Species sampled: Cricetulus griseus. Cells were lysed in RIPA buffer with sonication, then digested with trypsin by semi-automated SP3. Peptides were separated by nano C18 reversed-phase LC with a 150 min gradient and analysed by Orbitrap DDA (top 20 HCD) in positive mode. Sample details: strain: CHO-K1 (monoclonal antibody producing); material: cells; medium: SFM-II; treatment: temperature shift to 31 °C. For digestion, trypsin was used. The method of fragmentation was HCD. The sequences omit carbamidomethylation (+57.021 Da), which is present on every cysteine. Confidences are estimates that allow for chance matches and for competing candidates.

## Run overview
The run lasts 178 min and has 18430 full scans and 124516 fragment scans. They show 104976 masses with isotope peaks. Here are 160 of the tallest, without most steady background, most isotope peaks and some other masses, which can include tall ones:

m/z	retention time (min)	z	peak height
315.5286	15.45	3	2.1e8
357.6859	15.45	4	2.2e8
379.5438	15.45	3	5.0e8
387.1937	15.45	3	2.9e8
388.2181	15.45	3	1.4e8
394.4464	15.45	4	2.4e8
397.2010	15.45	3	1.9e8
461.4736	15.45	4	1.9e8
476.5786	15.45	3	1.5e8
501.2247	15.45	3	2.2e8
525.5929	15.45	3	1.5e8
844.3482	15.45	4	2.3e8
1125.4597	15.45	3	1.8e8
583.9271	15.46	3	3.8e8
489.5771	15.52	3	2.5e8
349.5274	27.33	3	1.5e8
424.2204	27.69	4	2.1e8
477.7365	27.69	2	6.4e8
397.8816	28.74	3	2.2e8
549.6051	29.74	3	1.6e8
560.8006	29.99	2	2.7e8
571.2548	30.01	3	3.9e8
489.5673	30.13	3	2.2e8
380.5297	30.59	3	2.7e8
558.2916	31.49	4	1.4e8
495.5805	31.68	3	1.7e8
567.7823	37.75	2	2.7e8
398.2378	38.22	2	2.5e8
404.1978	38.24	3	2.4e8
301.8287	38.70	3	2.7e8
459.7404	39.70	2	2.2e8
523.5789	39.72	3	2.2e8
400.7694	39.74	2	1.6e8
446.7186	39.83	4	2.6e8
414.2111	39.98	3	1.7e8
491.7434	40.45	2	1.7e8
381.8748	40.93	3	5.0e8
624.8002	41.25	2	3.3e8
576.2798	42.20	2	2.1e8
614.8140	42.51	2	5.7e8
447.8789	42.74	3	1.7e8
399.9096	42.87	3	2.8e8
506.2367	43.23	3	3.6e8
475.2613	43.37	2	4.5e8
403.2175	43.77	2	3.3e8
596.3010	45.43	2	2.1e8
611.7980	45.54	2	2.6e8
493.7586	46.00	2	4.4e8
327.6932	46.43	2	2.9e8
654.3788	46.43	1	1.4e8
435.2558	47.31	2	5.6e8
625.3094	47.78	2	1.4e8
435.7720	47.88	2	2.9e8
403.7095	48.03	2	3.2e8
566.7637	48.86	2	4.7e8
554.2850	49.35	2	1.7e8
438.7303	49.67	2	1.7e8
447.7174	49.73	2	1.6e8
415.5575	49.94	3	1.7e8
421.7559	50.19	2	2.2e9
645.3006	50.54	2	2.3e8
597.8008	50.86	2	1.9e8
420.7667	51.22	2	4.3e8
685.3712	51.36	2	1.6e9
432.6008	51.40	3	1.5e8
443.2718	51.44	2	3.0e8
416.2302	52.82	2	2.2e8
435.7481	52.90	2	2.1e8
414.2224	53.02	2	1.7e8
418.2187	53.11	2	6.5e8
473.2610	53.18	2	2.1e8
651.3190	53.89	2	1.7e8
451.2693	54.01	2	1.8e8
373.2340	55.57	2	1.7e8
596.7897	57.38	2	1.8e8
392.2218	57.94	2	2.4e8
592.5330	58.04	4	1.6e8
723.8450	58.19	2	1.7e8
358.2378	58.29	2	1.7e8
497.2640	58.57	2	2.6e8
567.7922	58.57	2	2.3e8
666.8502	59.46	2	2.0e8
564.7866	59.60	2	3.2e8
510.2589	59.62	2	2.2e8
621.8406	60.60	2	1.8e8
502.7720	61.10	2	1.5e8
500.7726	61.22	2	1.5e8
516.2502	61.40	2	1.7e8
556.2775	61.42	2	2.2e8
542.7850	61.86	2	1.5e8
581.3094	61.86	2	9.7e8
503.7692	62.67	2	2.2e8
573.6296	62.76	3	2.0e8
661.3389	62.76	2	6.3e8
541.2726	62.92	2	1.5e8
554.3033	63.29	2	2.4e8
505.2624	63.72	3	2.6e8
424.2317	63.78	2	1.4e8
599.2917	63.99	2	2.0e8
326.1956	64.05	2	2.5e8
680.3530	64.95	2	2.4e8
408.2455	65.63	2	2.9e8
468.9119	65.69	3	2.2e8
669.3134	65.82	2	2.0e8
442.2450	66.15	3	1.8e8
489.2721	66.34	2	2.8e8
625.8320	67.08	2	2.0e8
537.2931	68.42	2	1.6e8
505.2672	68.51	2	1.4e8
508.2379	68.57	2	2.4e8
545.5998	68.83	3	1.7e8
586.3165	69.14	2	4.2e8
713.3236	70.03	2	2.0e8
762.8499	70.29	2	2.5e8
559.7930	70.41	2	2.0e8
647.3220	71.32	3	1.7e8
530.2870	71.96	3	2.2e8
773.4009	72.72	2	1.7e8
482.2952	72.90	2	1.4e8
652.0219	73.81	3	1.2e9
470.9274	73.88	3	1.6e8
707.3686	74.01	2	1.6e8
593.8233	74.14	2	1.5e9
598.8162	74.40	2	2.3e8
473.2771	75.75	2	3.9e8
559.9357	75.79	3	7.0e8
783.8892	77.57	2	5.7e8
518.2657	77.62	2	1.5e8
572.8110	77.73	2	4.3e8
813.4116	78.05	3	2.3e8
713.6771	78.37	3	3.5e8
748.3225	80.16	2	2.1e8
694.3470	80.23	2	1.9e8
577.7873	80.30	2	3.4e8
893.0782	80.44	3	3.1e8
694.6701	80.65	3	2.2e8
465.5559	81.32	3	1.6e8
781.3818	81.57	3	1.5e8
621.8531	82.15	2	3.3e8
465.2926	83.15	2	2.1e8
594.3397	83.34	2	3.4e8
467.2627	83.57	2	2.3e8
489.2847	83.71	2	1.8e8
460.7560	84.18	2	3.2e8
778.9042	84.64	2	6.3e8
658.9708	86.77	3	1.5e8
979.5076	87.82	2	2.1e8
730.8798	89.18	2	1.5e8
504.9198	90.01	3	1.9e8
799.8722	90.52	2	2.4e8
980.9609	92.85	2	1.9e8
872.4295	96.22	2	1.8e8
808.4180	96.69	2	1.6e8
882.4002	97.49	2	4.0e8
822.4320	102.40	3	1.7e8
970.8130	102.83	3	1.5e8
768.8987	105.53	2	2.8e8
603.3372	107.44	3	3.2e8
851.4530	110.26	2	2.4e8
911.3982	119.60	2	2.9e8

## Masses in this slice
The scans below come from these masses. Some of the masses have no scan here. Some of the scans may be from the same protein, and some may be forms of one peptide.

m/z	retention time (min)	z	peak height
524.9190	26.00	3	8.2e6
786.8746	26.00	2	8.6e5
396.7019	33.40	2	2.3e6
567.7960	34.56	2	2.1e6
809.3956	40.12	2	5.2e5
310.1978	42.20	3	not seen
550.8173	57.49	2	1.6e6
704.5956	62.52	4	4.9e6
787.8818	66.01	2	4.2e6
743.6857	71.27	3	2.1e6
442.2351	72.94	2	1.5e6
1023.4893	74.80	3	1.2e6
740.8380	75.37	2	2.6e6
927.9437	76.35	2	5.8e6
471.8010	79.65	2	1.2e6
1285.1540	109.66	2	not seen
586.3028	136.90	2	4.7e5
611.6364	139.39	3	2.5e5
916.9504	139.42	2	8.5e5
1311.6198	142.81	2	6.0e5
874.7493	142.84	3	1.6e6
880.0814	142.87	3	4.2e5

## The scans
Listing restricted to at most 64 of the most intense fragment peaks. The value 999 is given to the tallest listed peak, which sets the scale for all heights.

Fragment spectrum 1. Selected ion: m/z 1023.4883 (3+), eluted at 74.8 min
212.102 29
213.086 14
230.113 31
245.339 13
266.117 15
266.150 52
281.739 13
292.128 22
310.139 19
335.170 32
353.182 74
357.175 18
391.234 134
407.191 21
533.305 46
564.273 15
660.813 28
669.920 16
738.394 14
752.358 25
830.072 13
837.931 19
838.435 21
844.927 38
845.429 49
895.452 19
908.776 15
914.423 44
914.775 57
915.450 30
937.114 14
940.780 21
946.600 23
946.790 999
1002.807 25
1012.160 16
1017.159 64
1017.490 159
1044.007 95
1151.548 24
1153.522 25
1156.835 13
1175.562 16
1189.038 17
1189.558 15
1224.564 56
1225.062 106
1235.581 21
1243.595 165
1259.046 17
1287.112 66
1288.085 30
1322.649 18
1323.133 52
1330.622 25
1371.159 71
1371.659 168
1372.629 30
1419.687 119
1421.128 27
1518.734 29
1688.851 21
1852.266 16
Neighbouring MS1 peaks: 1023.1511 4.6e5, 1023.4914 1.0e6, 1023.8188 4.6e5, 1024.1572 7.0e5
Candidate: QTPPASPSSQPAEDRPPSSPIYEDAAPFK at M+1 (strong, 90%)
Fragment annotation: {"b2-H2O": 212.10, "b2-NH3": 213.09, "b2": 230.11, "internal-PPA": 266.15, "b3-NH3": 310.14, "internal-PPAS": 353.18, "y3": 391.23, "b4-NH3": 407.19, "y5": 533.31, "b6-H2O": 564.27, "y15^2": 837.93, "y15^2+i": 838.44, "y16^2": 895.45, "y27^3": 946.79, "prec-H2O^3": 1017.16, "prec-NH3^3": 1017.49, "y19^2": 1044.01, "y21^2": 1151.55, "y23^2": 1243.60, "y24^2": 1287.11, "y25^2": 1322.65, "b26-NH3^2": 1330.62, "y26^2": 1371.16, "y26^2+i": 1371.66, "y27^2": 1419.69, "y14": 1518.73}

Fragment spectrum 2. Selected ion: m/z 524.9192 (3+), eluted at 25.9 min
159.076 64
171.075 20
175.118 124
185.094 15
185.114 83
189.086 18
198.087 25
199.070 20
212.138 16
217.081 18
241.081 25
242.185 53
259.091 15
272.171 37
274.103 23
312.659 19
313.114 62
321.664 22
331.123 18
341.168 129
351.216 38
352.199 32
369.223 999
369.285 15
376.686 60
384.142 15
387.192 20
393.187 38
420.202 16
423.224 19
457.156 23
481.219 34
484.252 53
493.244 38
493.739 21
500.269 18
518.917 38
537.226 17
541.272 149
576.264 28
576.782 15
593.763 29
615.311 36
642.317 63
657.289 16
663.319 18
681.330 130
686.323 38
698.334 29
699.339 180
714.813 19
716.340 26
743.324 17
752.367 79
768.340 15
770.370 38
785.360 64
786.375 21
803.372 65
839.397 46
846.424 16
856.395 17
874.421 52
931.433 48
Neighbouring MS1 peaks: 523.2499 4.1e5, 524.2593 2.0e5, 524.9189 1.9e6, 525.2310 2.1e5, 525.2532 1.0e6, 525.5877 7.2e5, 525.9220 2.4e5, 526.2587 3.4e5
Candidate: LKEEDTSAGTGDPPR (very strong, 99%)
Fragment annotation: {"internal-SA": 159.08, "internal-TS-H2O": 171.08, "y1": 175.12, "y3^2": 185.11, "internal-TS": 189.09, "internal-DT-H2O": 199.07, "internal-DT": 217.08, "internal-EE-H2O": 241.08, "b2": 242.19, "internal-EE": 259.09, "y2": 272.17, "internal-TGD": 274.10, "y6-H2O^2": 312.66, "y6^2": 321.66, "internal-GTGD": 331.12, "y7-H2O^2": 341.17, "y3-NH3": 352.20, "y3": 369.22, "y8-H2O^2": 376.69, "b7-H2O^2": 393.19, "y9-H2O^2": 420.20, "y4": 484.25, "b4": 500.27, "prec-H2O^3": 518.92, "y5": 541.27, "b12-H2O^2": 593.76, "y6": 642.32, "y7-H2O": 681.33, "b6-H2O": 698.33, "y7": 699.34, "b6": 716.34, "y8-H2O": 752.37, "y8": 770.37, "b7-H2O": 785.36, "b7": 803.37, "y9-H2O": 839.40, "b8-H2O": 856.40, "b9": 931.43}

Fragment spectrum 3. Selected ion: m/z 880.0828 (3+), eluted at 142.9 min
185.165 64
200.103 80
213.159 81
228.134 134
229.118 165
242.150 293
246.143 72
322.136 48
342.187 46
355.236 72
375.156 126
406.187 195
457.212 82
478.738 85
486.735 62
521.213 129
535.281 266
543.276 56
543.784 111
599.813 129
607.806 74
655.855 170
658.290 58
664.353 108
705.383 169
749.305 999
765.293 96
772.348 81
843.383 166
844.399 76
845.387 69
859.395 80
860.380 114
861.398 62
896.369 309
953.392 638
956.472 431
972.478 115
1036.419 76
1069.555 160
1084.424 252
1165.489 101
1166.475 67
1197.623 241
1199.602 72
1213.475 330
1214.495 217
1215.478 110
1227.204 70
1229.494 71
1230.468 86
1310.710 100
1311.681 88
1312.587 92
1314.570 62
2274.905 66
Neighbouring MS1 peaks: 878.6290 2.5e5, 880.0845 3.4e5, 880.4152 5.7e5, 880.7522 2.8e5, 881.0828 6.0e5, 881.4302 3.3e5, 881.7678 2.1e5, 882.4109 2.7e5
Candidate: APMLDESVIIQLVEM[+15.9949]GFPMDACR (very strong, 98%)
Fragment annotation: {"internal-VI-CO": 185.17, "internal-VI": 213.16, "internal-LD": 229.12, "internal-IQ": 242.15, "internal-IIQ": 355.24, "y6^2": 375.16, "y3": 406.19, "internal-PMLD": 457.21, "y4": 521.21, "y6": 749.31, "b8": 843.38, "y7": 896.37, "y8": 953.39, "b9": 956.47, "b10": 1069.56, "b11": 1197.62, "b12": 1310.71}

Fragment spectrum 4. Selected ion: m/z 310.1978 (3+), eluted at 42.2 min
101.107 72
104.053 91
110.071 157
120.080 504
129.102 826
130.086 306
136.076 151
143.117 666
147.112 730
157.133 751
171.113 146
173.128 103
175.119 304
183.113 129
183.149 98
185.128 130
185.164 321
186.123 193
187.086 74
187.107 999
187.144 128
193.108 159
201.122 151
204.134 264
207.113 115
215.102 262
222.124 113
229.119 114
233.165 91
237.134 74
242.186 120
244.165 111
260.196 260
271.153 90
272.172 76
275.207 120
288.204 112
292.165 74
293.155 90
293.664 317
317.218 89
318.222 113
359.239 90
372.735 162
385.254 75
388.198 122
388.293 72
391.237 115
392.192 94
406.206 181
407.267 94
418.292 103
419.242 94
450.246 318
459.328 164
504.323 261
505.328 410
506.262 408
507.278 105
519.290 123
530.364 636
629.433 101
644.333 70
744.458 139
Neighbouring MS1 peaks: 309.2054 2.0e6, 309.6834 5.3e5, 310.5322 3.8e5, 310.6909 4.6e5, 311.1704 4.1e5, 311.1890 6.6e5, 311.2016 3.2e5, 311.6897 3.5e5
Candidate: ALDVAALKK (very strong, 99%)
Fragment annotation: {"immonium K": 101.11, "y1-H2O": 129.10, "y1-NH3": 130.09, "y1": 147.11, "a2": 157.13, "b2": 185.13, "y2": 275.21, "y7^2": 372.74, "y3": 388.29, "y4": 459.33, "y5": 530.36, "y6": 629.43, "y7": 744.46}

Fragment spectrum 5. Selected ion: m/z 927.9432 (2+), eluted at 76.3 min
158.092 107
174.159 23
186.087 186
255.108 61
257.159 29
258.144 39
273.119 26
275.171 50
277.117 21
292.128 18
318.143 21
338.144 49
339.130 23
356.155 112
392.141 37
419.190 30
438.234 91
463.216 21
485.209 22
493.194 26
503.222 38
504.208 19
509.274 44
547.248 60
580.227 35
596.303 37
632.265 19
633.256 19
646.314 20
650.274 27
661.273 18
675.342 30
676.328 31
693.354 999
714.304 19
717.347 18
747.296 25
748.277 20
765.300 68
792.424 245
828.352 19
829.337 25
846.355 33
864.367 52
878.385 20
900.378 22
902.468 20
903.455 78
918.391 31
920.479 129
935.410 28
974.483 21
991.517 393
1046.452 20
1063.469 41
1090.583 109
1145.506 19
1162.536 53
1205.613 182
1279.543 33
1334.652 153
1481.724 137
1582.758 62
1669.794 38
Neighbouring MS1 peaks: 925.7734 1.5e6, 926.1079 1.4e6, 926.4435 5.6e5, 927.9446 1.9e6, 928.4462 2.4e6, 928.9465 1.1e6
Candidate: NASTFEDVAQVPSAYQK (very strong, 99%)
Fragment annotation: {"a2": 158.09, "b2": 186.09, "b3-H2O": 255.11, "y2-H2O": 257.16, "y2-NH3": 258.14, "b3": 273.12, "y2": 275.17, "internal-FE": 277.12, "internal-YQ": 292.13, "b4-H2O": 356.16, "internal-FED": 392.14, "internal-PSAY": 419.19, "y3": 438.23, "internal-TFED": 493.19, "b5-H2O": 503.22, "b5-NH3": 504.21, "y4": 509.27, "internal-PSAYQ": 547.25, "y5": 596.30, "b6-H2O": 632.27, "b6-NH3": 633.26, "b6": 650.27, "y6-H2O": 675.34, "y6-NH3": 676.33, "y6": 693.35, "b7-H2O": 747.30, "b7-NH3": 748.28, "b7": 765.30, "y7": 792.42, "b8-H2O": 846.36, "b8": 864.37, "y8-H2O": 902.47, "y8-NH3": 903.46, "b9-NH3": 918.39, "y8": 920.48, "b9": 935.41, "y9-NH3": 974.48, "y9": 991.52, "b10-NH3": 1046.45, "b10": 1063.47, "y10": 1090.58, "b11-NH3": 1145.51, "b11": 1162.54, "y11": 1205.61, "y12": 1334.65, "y13": 1481.72, "y14": 1582.76, "y15": 1669.79}

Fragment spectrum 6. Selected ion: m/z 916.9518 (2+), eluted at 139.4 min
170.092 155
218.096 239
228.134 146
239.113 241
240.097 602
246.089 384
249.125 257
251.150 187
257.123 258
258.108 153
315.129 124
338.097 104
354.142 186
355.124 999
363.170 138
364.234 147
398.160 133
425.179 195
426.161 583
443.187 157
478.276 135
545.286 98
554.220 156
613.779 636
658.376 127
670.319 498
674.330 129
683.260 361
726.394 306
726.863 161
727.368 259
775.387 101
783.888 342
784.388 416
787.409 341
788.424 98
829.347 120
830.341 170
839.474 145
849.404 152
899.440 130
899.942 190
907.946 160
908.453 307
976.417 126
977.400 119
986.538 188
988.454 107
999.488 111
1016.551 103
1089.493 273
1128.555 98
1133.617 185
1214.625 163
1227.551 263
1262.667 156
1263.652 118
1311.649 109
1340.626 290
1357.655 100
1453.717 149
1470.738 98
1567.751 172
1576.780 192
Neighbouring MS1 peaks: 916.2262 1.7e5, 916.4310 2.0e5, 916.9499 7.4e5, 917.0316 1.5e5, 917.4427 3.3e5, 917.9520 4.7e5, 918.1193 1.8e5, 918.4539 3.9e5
Candidate: QQDAQEFFLHLINMV (very strong, 99%)
Fragment annotation: {"internal-NM-CO": 218.10, "internal-IN": 228.13, "b2-H2O": 239.11, "b2-NH3": 240.10, "internal-NM": 246.09, "y2": 249.13, "internal-LH": 251.15, "b2": 257.12, "internal-QE": 258.11, "internal-QDA": 315.13, "b3-H2O": 354.14, "b3-NH3": 355.12, "y3": 363.17, "internal-LHL": 364.23, "b4-H2O": 425.18, "b4-NH3": 426.16, "b4": 443.19, "internal-HLIN": 478.28, "internal-FFLH": 545.29, "b5-NH3": 554.22, "b10-H2O^2": 613.78, "b11-H2O^2": 670.32, "b6-NH3": 683.26, "y6": 726.39, "b12-H2O^2": 726.86, "b12-NH3^2": 727.37, "b13-H2O^2": 783.89, "b13-NH3^2": 784.39, "b7-H2O": 829.35, "b7-NH3": 830.34, "y7": 839.47, "b14-H2O^2": 849.40, "prec-H2O^2": 907.95, "prec-NH3^2": 908.45, "b8-H2O": 976.42, "b8-NH3": 977.40, "y8": 986.54, "b9-H2O": 1089.49, "y9": 1133.62, "b10-NH3": 1227.55, "y10": 1262.67, "b11-NH3": 1340.63, "b11": 1357.66, "b12-NH3": 1453.72, "b12": 1470.74, "b13-NH3": 1567.75, "y13": 1576.78}

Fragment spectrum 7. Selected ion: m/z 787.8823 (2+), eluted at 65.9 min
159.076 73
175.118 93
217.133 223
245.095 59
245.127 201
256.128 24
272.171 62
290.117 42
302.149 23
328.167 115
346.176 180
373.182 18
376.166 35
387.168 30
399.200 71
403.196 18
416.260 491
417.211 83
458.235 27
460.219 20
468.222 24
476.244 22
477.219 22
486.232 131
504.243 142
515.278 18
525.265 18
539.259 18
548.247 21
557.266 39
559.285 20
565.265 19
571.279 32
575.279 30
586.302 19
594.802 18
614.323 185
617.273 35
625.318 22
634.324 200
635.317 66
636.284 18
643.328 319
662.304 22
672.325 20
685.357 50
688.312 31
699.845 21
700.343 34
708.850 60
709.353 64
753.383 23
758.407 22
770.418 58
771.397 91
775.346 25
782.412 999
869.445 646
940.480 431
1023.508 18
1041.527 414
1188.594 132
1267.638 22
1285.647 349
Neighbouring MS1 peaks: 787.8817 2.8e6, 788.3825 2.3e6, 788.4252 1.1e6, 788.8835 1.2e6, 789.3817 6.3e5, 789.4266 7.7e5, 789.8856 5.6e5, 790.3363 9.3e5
Candidate: SAMPFTASPAPSSAPR (very strong, 99%)
Fragment annotation: {"b2": 159.08, "y1": 175.12, "internal-PF-CO": 217.13, "internal-PF": 245.13, "internal-ASP": 256.13, "y2": 272.17, "b3": 290.12, "internal-PFT-H2O": 328.17, "internal-PFT": 346.18, "internal-MPF": 376.17, "b4": 387.17, "internal-PFTA": 417.21, "internal-PFTAS": 504.24, "y12^2": 594.80, "y6": 614.32, "b6-H2O": 617.27, "y13-H2O^2": 634.32, "y13^2": 643.33, "y7": 685.36, "b7-H2O": 688.31, "y14-H2O^2": 699.85, "y14-H2O^2+i": 700.34, "y14^2": 708.85, "y14^2+i": 709.35, "b8-H2O": 775.35, "y8": 782.41, "y9": 869.45, "y10": 940.48, "y11-H2O": 1023.51, "y11": 1041.53, "y12": 1188.59, "y13-H2O": 1267.64, "y13": 1285.65}

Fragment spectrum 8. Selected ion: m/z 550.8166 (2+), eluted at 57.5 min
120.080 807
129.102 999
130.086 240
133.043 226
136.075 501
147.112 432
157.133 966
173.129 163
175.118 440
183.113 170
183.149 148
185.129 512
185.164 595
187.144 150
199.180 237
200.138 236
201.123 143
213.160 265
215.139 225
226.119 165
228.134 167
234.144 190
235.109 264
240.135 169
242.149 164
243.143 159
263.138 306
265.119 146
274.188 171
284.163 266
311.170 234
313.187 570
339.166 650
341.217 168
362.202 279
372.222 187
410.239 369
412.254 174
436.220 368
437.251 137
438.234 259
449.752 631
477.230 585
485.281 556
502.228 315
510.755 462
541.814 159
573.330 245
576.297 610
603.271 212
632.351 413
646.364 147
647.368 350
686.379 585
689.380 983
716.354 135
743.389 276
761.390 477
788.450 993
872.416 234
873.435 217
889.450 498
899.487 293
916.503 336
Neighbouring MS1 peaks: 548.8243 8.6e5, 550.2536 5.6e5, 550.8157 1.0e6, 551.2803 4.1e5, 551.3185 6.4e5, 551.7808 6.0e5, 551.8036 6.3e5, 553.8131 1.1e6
Candidate: ALQVLVDQSK (very strong, 99%)
Fragment annotation: {"y1-H2O": 129.10, "y1-NH3": 130.09, "y1": 147.11, "a2": 157.13, "b2": 185.13, "y2": 234.14, "b3": 313.19, "internal-LQV": 341.22, "y3": 362.20, "b4": 412.25, "y8-H2O^2": 449.75, "y4": 477.23, "prec-H2O^2": 541.81, "y5": 576.30, "y6": 689.38, "y7": 788.45, "y8-NH3": 899.49, "y8": 916.50}

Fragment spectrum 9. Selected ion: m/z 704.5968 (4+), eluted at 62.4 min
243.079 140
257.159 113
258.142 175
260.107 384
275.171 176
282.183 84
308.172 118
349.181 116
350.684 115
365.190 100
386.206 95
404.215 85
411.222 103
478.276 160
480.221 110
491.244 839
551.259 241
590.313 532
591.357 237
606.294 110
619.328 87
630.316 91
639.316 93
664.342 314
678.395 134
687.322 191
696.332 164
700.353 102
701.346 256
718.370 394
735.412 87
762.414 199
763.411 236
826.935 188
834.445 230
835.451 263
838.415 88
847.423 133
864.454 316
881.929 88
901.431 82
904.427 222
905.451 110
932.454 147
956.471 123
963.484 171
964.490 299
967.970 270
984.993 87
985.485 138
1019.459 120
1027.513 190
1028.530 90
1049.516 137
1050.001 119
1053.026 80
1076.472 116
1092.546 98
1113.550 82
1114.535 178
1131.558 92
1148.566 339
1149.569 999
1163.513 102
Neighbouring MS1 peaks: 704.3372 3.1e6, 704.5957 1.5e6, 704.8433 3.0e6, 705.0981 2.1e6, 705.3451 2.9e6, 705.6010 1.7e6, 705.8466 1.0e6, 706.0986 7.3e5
Candidate: LGHGLLSGEYSKPALESGDGEQVSEQK (very strong, 99%)
Fragment annotation: {"y2-H2O": 257.16, "y2-NH3": 258.14, "y2": 275.17, "internal-PAL": 282.18, "b3": 308.17, "y6-H2O^2": 350.68, "b4": 365.19, "y3-H2O": 386.21, "y3": 404.22, "internal-PALE": 411.22, "b5": 478.28, "y4": 491.24, "y5": 590.31, "b6": 591.36, "b7": 678.40, "prec-NH3^4": 700.35, "y6-NH3": 701.35, "y6": 718.37, "b8": 735.41, "b15^2": 762.41, "b16^2": 826.94, "y7": 847.42, "b9": 864.45, "y26^3": 901.43, "y8": 904.43, "b19^2": 956.47, "b20^2": 984.99, "y9": 1019.46, "b10": 1027.51, "b21^2": 1049.52, "y10": 1076.47, "b22^2": 1113.55, "b11": 1114.54, "y11": 1163.51}
Probable co-eluting peptide: MQGQEAVLAMSSR [z=2] - b2 260.11, y3 349.18, y4 480.22, y5 551.26, y6 664.34, y7 763.41, y8 834.45, y9 963.48, y11 1148.57

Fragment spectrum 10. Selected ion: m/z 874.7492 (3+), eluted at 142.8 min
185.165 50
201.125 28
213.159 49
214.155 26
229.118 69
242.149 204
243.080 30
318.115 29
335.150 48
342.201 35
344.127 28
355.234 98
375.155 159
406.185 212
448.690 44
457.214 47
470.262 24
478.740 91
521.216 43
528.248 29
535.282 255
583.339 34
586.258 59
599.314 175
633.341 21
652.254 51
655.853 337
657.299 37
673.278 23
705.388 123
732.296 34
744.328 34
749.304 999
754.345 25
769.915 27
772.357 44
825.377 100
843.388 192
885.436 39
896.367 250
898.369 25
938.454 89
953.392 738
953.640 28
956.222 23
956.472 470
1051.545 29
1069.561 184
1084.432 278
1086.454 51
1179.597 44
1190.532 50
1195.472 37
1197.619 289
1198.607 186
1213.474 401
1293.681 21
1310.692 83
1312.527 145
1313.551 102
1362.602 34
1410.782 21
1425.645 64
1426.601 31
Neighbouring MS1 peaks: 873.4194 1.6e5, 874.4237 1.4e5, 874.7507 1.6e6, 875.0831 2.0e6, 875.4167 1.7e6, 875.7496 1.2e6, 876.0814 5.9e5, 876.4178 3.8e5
Compared with scan 3, this peptide measures about 16.00 Da lighter. Recurring here: that scan's b11, b12, y3, y4, y6, y6^2, y7 and y8.
Candidate: APMLDESVIIQLVEMGFPMDACR (very strong, 99%)
Fragment annotation: {"internal-VI-CO": 185.17, "internal-VI": 213.16, "internal-IQ-CO": 214.16, "internal-LD": 229.12, "internal-IQ": 242.15, "y5-NH3^2": 318.12, "y2": 335.15, "internal-LVE": 342.20, "internal-PMD": 344.13, "internal-IIQ": 355.23, "y6^2": 375.16, "y3": 406.19, "y7^2": 448.69, "internal-QLVE": 470.26, "y4": 521.22, "b5": 528.25, "y5": 652.25, "b6": 657.30, "b7": 744.33, "y6": 749.30, "b8-H2O": 825.38, "b8": 843.39, "y7": 896.37, "b9-H2O": 938.45, "y8": 953.39, "b9": 956.47, "b10-H2O": 1051.55, "b10": 1069.56, "y9": 1084.43, "b11-H2O": 1179.60, "y10-H2O": 1195.47, "b11": 1197.62, "y10": 1213.47, "b12-NH3": 1293.68, "b12": 1310.69, "y11": 1312.53, "y12": 1425.65}

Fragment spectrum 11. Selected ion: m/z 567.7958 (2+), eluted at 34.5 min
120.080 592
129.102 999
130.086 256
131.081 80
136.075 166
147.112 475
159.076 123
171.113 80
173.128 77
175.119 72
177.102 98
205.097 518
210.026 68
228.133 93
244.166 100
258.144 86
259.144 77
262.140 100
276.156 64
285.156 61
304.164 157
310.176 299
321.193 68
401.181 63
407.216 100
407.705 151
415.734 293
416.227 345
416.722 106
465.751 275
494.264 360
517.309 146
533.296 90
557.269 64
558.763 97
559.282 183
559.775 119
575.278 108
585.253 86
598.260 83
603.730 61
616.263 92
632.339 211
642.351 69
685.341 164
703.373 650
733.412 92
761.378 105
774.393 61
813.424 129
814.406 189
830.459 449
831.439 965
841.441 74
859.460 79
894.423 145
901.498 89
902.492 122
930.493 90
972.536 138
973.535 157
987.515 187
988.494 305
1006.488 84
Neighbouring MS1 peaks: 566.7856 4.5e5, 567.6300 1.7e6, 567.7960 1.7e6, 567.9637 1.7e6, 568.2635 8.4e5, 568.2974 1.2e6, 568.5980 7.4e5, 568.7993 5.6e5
Candidate: FGVQADRVDK (very strong, 99%)
Fragment annotation: {"immonium F": 120.08, "y1-H2O": 129.10, "y1-NH3": 130.09, "y1": 147.11, "a2": 177.10, "b2": 205.10, "internal-VQ": 228.13, "y2": 262.14, "internal-GVQ": 285.16, "b3": 304.16, "y7-H2O^2": 407.22, "y7-NH3^2": 407.71, "y7^2": 416.23, "y8^2": 465.75, "y9^2": 494.26, "y4": 517.31, "prec-NH3^2": 559.28, "y5": 632.34, "y6": 703.37, "b7": 774.39, "y7-H2O": 813.42, "y7-NH3": 814.41, "y7": 831.44, "y8": 930.49, "y9": 987.52, "b9": 988.49}
Probable co-eluting peptide: TGNQQSIAAPTVKEEK [z=3] - b2 159.08, y2 276.16, y4 533.30, b6 616.26, y6 733.41, y7 830.46, y8 901.50, y9 972.54

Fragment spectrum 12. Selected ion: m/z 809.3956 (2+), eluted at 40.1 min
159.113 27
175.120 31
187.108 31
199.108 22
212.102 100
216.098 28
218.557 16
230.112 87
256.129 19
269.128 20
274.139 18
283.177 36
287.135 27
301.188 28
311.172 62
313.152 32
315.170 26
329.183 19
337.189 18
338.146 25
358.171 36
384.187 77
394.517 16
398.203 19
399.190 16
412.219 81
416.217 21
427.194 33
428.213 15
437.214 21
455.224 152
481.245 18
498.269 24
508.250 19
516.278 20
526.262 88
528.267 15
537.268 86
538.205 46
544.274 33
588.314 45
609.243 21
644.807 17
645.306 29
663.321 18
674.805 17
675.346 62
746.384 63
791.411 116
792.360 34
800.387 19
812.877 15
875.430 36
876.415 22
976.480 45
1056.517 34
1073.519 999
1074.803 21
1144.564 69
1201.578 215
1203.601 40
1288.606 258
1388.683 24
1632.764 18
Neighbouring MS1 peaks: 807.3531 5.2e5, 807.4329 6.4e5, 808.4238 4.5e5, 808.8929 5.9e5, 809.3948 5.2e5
Candidate: AASVSGAPTEASGEQVR at M+1 (very strong, 99%)
Fragment annotation: {"internal-SV-CO": 159.11, "y1": 175.12, "internal-SV": 187.11, "internal-PT": 199.11, "b3-H2O": 212.10, "internal-SGA": 216.10, "b3": 230.11, "internal-SVS-H2O": 256.13, "internal-SVS": 274.14, "a4": 301.19, "b4-H2O": 311.17, "internal-SGAP": 313.15, "internal-VSGA": 315.17, "b4": 329.18, "b5-H2O": 398.20, "internal-APTE": 399.19, "b5": 416.22, "b6-H2O": 455.22, "a7": 516.28, "b7-H2O": 526.26, "y10-H2O^2": 528.27, "y10^2": 537.27, "b7": 544.27, "y5": 588.31, "y13^2": 644.81, "y13^2+i": 645.31, "y6": 675.35, "y7": 746.38, "prec-NH3^2": 800.39, "y8": 875.43, "y9": 976.48, "y10": 1073.52, "y11": 1144.56, "y12": 1201.58, "y13": 1288.61}

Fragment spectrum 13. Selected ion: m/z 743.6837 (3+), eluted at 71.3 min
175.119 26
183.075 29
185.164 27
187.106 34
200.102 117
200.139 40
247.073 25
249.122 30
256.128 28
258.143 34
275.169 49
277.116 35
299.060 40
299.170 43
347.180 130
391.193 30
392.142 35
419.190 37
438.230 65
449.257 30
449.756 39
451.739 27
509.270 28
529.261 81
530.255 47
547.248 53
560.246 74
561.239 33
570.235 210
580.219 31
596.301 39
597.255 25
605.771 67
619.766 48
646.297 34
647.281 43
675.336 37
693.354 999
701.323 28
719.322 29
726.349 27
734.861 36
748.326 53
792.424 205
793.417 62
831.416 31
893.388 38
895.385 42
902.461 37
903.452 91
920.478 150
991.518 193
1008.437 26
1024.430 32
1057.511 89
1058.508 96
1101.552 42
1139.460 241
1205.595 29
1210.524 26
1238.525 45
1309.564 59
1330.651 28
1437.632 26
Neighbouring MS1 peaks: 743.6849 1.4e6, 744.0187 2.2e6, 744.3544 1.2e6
Relative to scan 5, the neutral mass is about 374.16 Da heavier. Recurring here: scan 5's y3, y4, y5, y6, y7, y8, y9 and y11. Shifted by that mass: that scan's b2 to 560.25 (b5 here), b3 to 647.28 (b6 here), b6 to 1024.43 (b9 here), b7 to 1139.46 (b10 here), b8 to 1238.53 (b11 here).
Candidate: MDKNASTFEDVAQVPSAYQK (very strong, 99%)
Fragment annotation: {"internal-AQ": 200.10, "b2": 247.07, "internal-TF": 249.12, "internal-PSA": 256.13, "y2-NH3": 258.14, "y2": 275.17, "internal-FE": 277.12, "internal-VAQ": 299.17, "y6^2": 347.18, "internal-FED": 392.14, "internal-PSAY": 419.19, "y3": 438.23, "y8-H2O^2": 451.74, "y4": 509.27, "internal-PSAYQ": 547.25, "b5": 560.25, "b10-H2O^2": 561.24, "b10^2": 570.24, "y5": 596.30, "b11^2": 619.77, "b6": 647.28, "y6-H2O": 675.34, "y6": 693.35, "b13^2": 719.32, "b7": 748.33, "y7": 792.42, "b8": 895.39, "y8-H2O": 902.46, "y8-NH3": 903.45, "y8": 920.48, "y9": 991.52, "b9": 1024.43, "b10": 1139.46, "y11": 1205.60, "b11": 1238.53, "b12": 1309.56, "b13": 1437.63}

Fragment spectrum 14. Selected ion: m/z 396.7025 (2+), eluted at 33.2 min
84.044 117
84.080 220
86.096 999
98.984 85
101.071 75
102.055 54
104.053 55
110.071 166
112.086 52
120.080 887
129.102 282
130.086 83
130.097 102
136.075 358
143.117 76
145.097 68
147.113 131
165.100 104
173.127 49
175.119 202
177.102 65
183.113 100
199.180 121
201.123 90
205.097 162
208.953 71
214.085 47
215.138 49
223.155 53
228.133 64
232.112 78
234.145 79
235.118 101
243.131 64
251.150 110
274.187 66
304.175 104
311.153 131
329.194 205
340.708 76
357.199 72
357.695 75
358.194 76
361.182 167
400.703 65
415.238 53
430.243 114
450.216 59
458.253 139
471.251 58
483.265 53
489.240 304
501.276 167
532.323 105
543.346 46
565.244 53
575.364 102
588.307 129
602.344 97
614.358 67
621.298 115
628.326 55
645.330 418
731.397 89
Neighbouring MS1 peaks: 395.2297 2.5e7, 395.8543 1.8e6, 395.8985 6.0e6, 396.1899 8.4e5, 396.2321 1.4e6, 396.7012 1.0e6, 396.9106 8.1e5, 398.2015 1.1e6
Against scan 11, this peptide measures about 342.19 Da lighter. Recurring here: scan 11's b2. Moved by the same mass: scan 11's y4 to 175.12 (y1 here), y6 to 361.18 (y3 here), y7 to 489.24 (y4 here), y8 to 588.31 (y5 here), y9 to 645.33 (y6 here).
Candidate: FGVQADR (very strong, 99%)
Fragment annotation: {"immonium Q-NH3": 84.04, "immonium Q": 101.07, "immonium R-NH3": 112.09, "immonium F": 120.08, "y1": 175.12, "a2": 177.10, "b2": 205.10, "y3": 361.18, "y4": 489.24, "y5": 588.31, "y6": 645.33}
Probable co-eluting peptide: KPHIVIATPGR [z=3] - y3 329.19, y4 430.24, y5 501.28, b5 575.36, y6 614.36

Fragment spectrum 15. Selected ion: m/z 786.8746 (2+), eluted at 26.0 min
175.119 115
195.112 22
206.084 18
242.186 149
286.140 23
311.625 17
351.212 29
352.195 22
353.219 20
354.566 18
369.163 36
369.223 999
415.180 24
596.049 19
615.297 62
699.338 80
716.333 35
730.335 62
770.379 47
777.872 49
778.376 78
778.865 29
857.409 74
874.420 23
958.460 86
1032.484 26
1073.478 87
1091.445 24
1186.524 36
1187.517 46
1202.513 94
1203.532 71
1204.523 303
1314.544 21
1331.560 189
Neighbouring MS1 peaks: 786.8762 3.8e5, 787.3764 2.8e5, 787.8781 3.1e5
Same neutral mass as scan 2, at another charge and at about the same time. The peaks in common include that scan's b2, b6, y1, y3, y7 and y8.
Candidate: LKEEDTSAGTGDPPR (very strong, 99%)
Fragment annotation: {"y1": 175.12, "internal-PP": 195.11, "b2": 242.19, "y3-H2O": 351.21, "y3-NH3": 352.20, "b3-H2O": 353.22, "y3": 369.22, "b5": 615.30, "y7": 699.34, "b6": 716.33, "y14^2": 730.34, "y8": 770.38, "prec-H2O^2": 777.87, "prec-NH3^2": 778.38, "y9": 857.41, "b8": 874.42, "y10": 958.46, "b10": 1032.48, "y11": 1073.48, "b12-H2O": 1186.52, "b12-NH3": 1187.52, "y12": 1202.51, "b12": 1204.52, "y13-NH3": 1314.54, "y13": 1331.56}

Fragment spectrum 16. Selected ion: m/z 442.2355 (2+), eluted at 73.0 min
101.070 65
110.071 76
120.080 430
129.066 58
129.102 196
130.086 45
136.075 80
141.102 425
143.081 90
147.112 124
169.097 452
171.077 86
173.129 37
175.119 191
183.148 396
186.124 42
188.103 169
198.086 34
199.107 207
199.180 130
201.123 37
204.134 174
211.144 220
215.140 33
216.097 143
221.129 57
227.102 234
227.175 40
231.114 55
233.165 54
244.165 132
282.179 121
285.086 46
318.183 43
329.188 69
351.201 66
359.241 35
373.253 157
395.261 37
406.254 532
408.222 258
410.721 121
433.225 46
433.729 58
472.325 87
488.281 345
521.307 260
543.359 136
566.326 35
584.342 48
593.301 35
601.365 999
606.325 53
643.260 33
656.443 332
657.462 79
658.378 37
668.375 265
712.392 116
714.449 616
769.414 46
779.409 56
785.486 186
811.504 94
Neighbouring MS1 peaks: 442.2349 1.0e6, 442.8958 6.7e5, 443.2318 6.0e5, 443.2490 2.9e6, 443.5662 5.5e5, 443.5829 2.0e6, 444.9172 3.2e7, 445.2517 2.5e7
Candidate: NTFLGFGK (very strong, 99%)
Fragment annotation: {"immonium F": 120.08, "y1-H2O": 129.10, "y1-NH3": 130.09, "y1": 147.11, "y2-H2O": 186.12, "a2": 188.10, "b2-H2O": 198.09, "y2": 204.13, "b2": 216.10, "y3": 351.20, "y4": 408.22, "y5": 521.31, "y6": 668.38}

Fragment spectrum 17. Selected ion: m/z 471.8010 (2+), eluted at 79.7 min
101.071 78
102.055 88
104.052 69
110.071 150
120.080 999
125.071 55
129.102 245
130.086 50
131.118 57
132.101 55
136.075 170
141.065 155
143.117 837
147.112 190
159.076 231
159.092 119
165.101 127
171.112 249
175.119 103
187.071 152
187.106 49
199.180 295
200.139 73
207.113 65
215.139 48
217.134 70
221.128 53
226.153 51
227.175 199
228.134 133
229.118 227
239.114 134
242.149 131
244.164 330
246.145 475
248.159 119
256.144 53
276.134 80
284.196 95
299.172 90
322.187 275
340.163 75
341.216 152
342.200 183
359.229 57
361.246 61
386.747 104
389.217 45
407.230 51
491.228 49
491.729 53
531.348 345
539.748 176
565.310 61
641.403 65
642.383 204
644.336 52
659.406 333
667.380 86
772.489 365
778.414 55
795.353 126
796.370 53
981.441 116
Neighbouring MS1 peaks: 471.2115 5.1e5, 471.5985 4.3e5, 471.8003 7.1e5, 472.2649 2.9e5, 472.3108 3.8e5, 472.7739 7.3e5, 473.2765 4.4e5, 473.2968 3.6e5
Candidate: GIIQGLLTK (very strong, 99%)
Fragment annotation: {"immonium Q": 101.07, "y1-H2O": 129.10, "y1-NH3": 130.09, "a2": 143.12, "y1": 147.11, "b2": 171.11, "y2": 248.16, "b3": 284.20, "internal-IQG": 299.17, "y3": 361.25, "y7^2": 386.75, "y5": 531.35, "y6-NH3": 642.38, "y6": 659.41, "y7": 772.49}

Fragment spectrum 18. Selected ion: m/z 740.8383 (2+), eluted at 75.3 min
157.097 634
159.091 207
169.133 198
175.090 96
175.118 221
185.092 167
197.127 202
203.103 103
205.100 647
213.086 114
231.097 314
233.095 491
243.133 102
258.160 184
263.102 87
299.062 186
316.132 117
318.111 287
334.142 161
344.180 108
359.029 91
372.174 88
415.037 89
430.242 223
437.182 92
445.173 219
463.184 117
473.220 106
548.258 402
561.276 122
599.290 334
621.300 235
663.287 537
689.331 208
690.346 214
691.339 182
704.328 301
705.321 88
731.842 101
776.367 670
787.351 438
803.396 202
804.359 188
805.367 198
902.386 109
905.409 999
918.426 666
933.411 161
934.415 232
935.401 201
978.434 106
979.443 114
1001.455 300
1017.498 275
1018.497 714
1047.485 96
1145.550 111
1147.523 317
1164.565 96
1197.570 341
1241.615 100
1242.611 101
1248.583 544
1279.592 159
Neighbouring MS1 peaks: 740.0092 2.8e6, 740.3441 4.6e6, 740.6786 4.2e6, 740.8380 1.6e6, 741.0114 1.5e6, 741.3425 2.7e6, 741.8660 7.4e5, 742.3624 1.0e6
Candidate: TMTELEIDMNQR (very strong, 99%)
Fragment annotation: {"y1": 175.12, "internal-TE-CO": 203.10, "a2": 205.10, "internal-TE-H2O": 213.09, "internal-TE": 231.10, "b2": 233.10, "internal-EL": 243.13, "b3-H2O": 316.13, "b3": 334.14, "internal-TEL": 344.18, "internal-ELE": 372.17, "b4-H2O": 445.17, "b4": 463.18, "internal-TELE": 473.22, "y4": 548.26, "y5": 663.29, "prec-H2O^2": 731.84, "y6": 776.37, "y7": 905.41, "b8": 933.41, "y8-NH3": 1001.46, "y8": 1018.50, "y9": 1147.52, "y10": 1248.58}
Probable co-eluting peptide: SPWSNKYDPPLEDGAMPSAR [z=3] - b2 185.09, y4 430.24, y5 561.28, y8 804.36, b8 978.43

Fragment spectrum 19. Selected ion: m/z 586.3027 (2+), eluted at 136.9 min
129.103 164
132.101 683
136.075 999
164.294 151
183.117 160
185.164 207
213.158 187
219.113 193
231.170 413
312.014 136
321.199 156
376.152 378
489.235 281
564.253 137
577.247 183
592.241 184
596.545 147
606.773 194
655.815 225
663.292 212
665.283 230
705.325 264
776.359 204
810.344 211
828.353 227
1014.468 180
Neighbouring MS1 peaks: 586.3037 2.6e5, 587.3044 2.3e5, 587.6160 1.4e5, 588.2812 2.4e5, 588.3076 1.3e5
Candidate: FASFPDYLVI (very strong, 99%)
Fragment annotation: {"y1": 132.10, "immonium Y": 136.08, "y2-H2O": 213.16, "b2": 219.11, "y2": 231.17, "internal-PDY": 376.15, "internal-PDYL": 489.24, "b6": 665.28, "b7-H2O": 810.34, "b7": 828.35}

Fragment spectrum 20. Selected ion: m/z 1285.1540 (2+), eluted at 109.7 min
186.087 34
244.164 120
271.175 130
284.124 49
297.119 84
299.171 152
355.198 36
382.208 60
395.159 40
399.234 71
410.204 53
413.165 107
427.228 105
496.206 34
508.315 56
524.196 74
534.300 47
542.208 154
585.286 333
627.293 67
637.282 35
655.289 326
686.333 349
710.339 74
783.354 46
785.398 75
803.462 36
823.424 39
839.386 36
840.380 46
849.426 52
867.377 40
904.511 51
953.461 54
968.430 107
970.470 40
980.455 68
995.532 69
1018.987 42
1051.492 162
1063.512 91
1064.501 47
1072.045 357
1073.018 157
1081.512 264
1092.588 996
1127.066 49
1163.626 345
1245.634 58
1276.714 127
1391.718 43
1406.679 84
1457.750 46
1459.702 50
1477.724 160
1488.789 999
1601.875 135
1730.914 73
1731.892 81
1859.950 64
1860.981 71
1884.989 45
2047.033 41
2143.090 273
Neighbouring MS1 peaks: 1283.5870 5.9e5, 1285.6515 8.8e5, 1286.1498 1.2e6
Candidate: GAGLQPGEEELPDIAPPLVTPDEPK (very strong, 99%)
Fragment annotation: {"b3": 186.09, "y2": 244.16, "a4": 271.18, "internal-PGE": 284.12, "b4": 299.17, "y3-H2O": 355.20, "a5": 399.23, "b5-NH3": 410.20, "internal-PGEE": 413.17, "b5": 427.23, "internal-PPLVT": 508.32, "internal-PGEEE": 542.21, "y5": 585.29, "internal-PGEEEL": 655.29, "y6": 686.33, "b8": 710.34, "y7": 785.40, "b9": 839.39, "b10": 968.43, "y9": 995.53, "b11-H2O": 1063.51, "b11-NH3": 1064.50, "y20^2": 1072.05, "b11": 1081.51, "y10": 1092.59, "y21-H2O^2": 1127.07, "y11": 1163.63, "y12": 1276.71, "y13": 1391.72, "b14": 1406.68, "b15-H2O": 1459.70, "b15": 1477.72, "y14": 1488.79, "y15": 1601.88, "y16": 1730.91, "y17": 1859.95, "y20": 2143.09}

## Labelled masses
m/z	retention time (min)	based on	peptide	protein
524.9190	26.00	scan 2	LKEEDTSAGTGDPPR	Usp5
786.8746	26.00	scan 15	LKEEDTSAGTGDPPR	Usp5
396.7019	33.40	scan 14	FGVQADR	Cttn
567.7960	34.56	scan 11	FGVQADRVDK	Cttn
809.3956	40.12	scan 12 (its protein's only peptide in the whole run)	AASVSGAPTEASGEQVR at M+1	Zinc finger, C2H2-like containing protein (A0A061I3H5) (rests on one peptide)
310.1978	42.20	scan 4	ALDVAALKK	Tmem214
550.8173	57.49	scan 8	ALQVLVDQSK	Vps39
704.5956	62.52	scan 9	LGHGLLSGEYSKPALESGDGEQVSEQK	Usp5
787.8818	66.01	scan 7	SAMPFTASPAPSSAPR	Pdlim1
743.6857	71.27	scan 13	MDKNASTFEDVAQVPSAYQK	Cttn
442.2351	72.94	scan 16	NTFLGFGK	Usp5
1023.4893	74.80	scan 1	QTPPASPSSQPAEDRPPSSPIYEDAAPFK at M+1	Cttn
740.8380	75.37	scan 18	TMTELEIDMNQR	Usp5
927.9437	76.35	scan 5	NASTFEDVAQVPSAYQK	Cttn
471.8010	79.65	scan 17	GIIQGLLTK	Tmem214
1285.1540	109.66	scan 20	GAGLQPGEEELPDIAPPLVTPDEPK	Usp5
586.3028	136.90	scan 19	FASFPDYLVI	Usp5
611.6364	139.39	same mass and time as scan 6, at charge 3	QQDAQEFFLHLINMV	Usp5
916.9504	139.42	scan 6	QQDAQEFFLHLINMV	Usp5
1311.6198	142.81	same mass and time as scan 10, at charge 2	APMLDESVIIQLVEMGFPMDACR	Usp5
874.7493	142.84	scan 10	APMLDESVIIQLVEMGFPMDACR	Usp5
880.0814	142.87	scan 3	APMLDESVIIQLVEM[+15.9949]GFPMDACR	Usp5

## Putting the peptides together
- Scans 1, 5, 11, 13 and 14: 5 peptides of Src substrate cortactin (Cttn, G3HQ69). These scans cover residues 162-171, 317-336 and 400-428 of its 550 residues.
- Scans 2, 3, 6, 9, 10, 15, 16, 18, 19 and 20: 8 peptides of Ubiquitin carboxyl-terminal hydrolase (Usp5, G3GUP7). These scans cover residues 48-55, 79-93, 292-303, 380-406, 433-447, 562-571 and 604-651 of its 835 residues.
- Scans 4 and 17: 2 peptides of Transmembrane protein 214 (Tmem214, A0A8C2MYY7). These scans cover residues 116-124 and 179-187 of its 686 residues.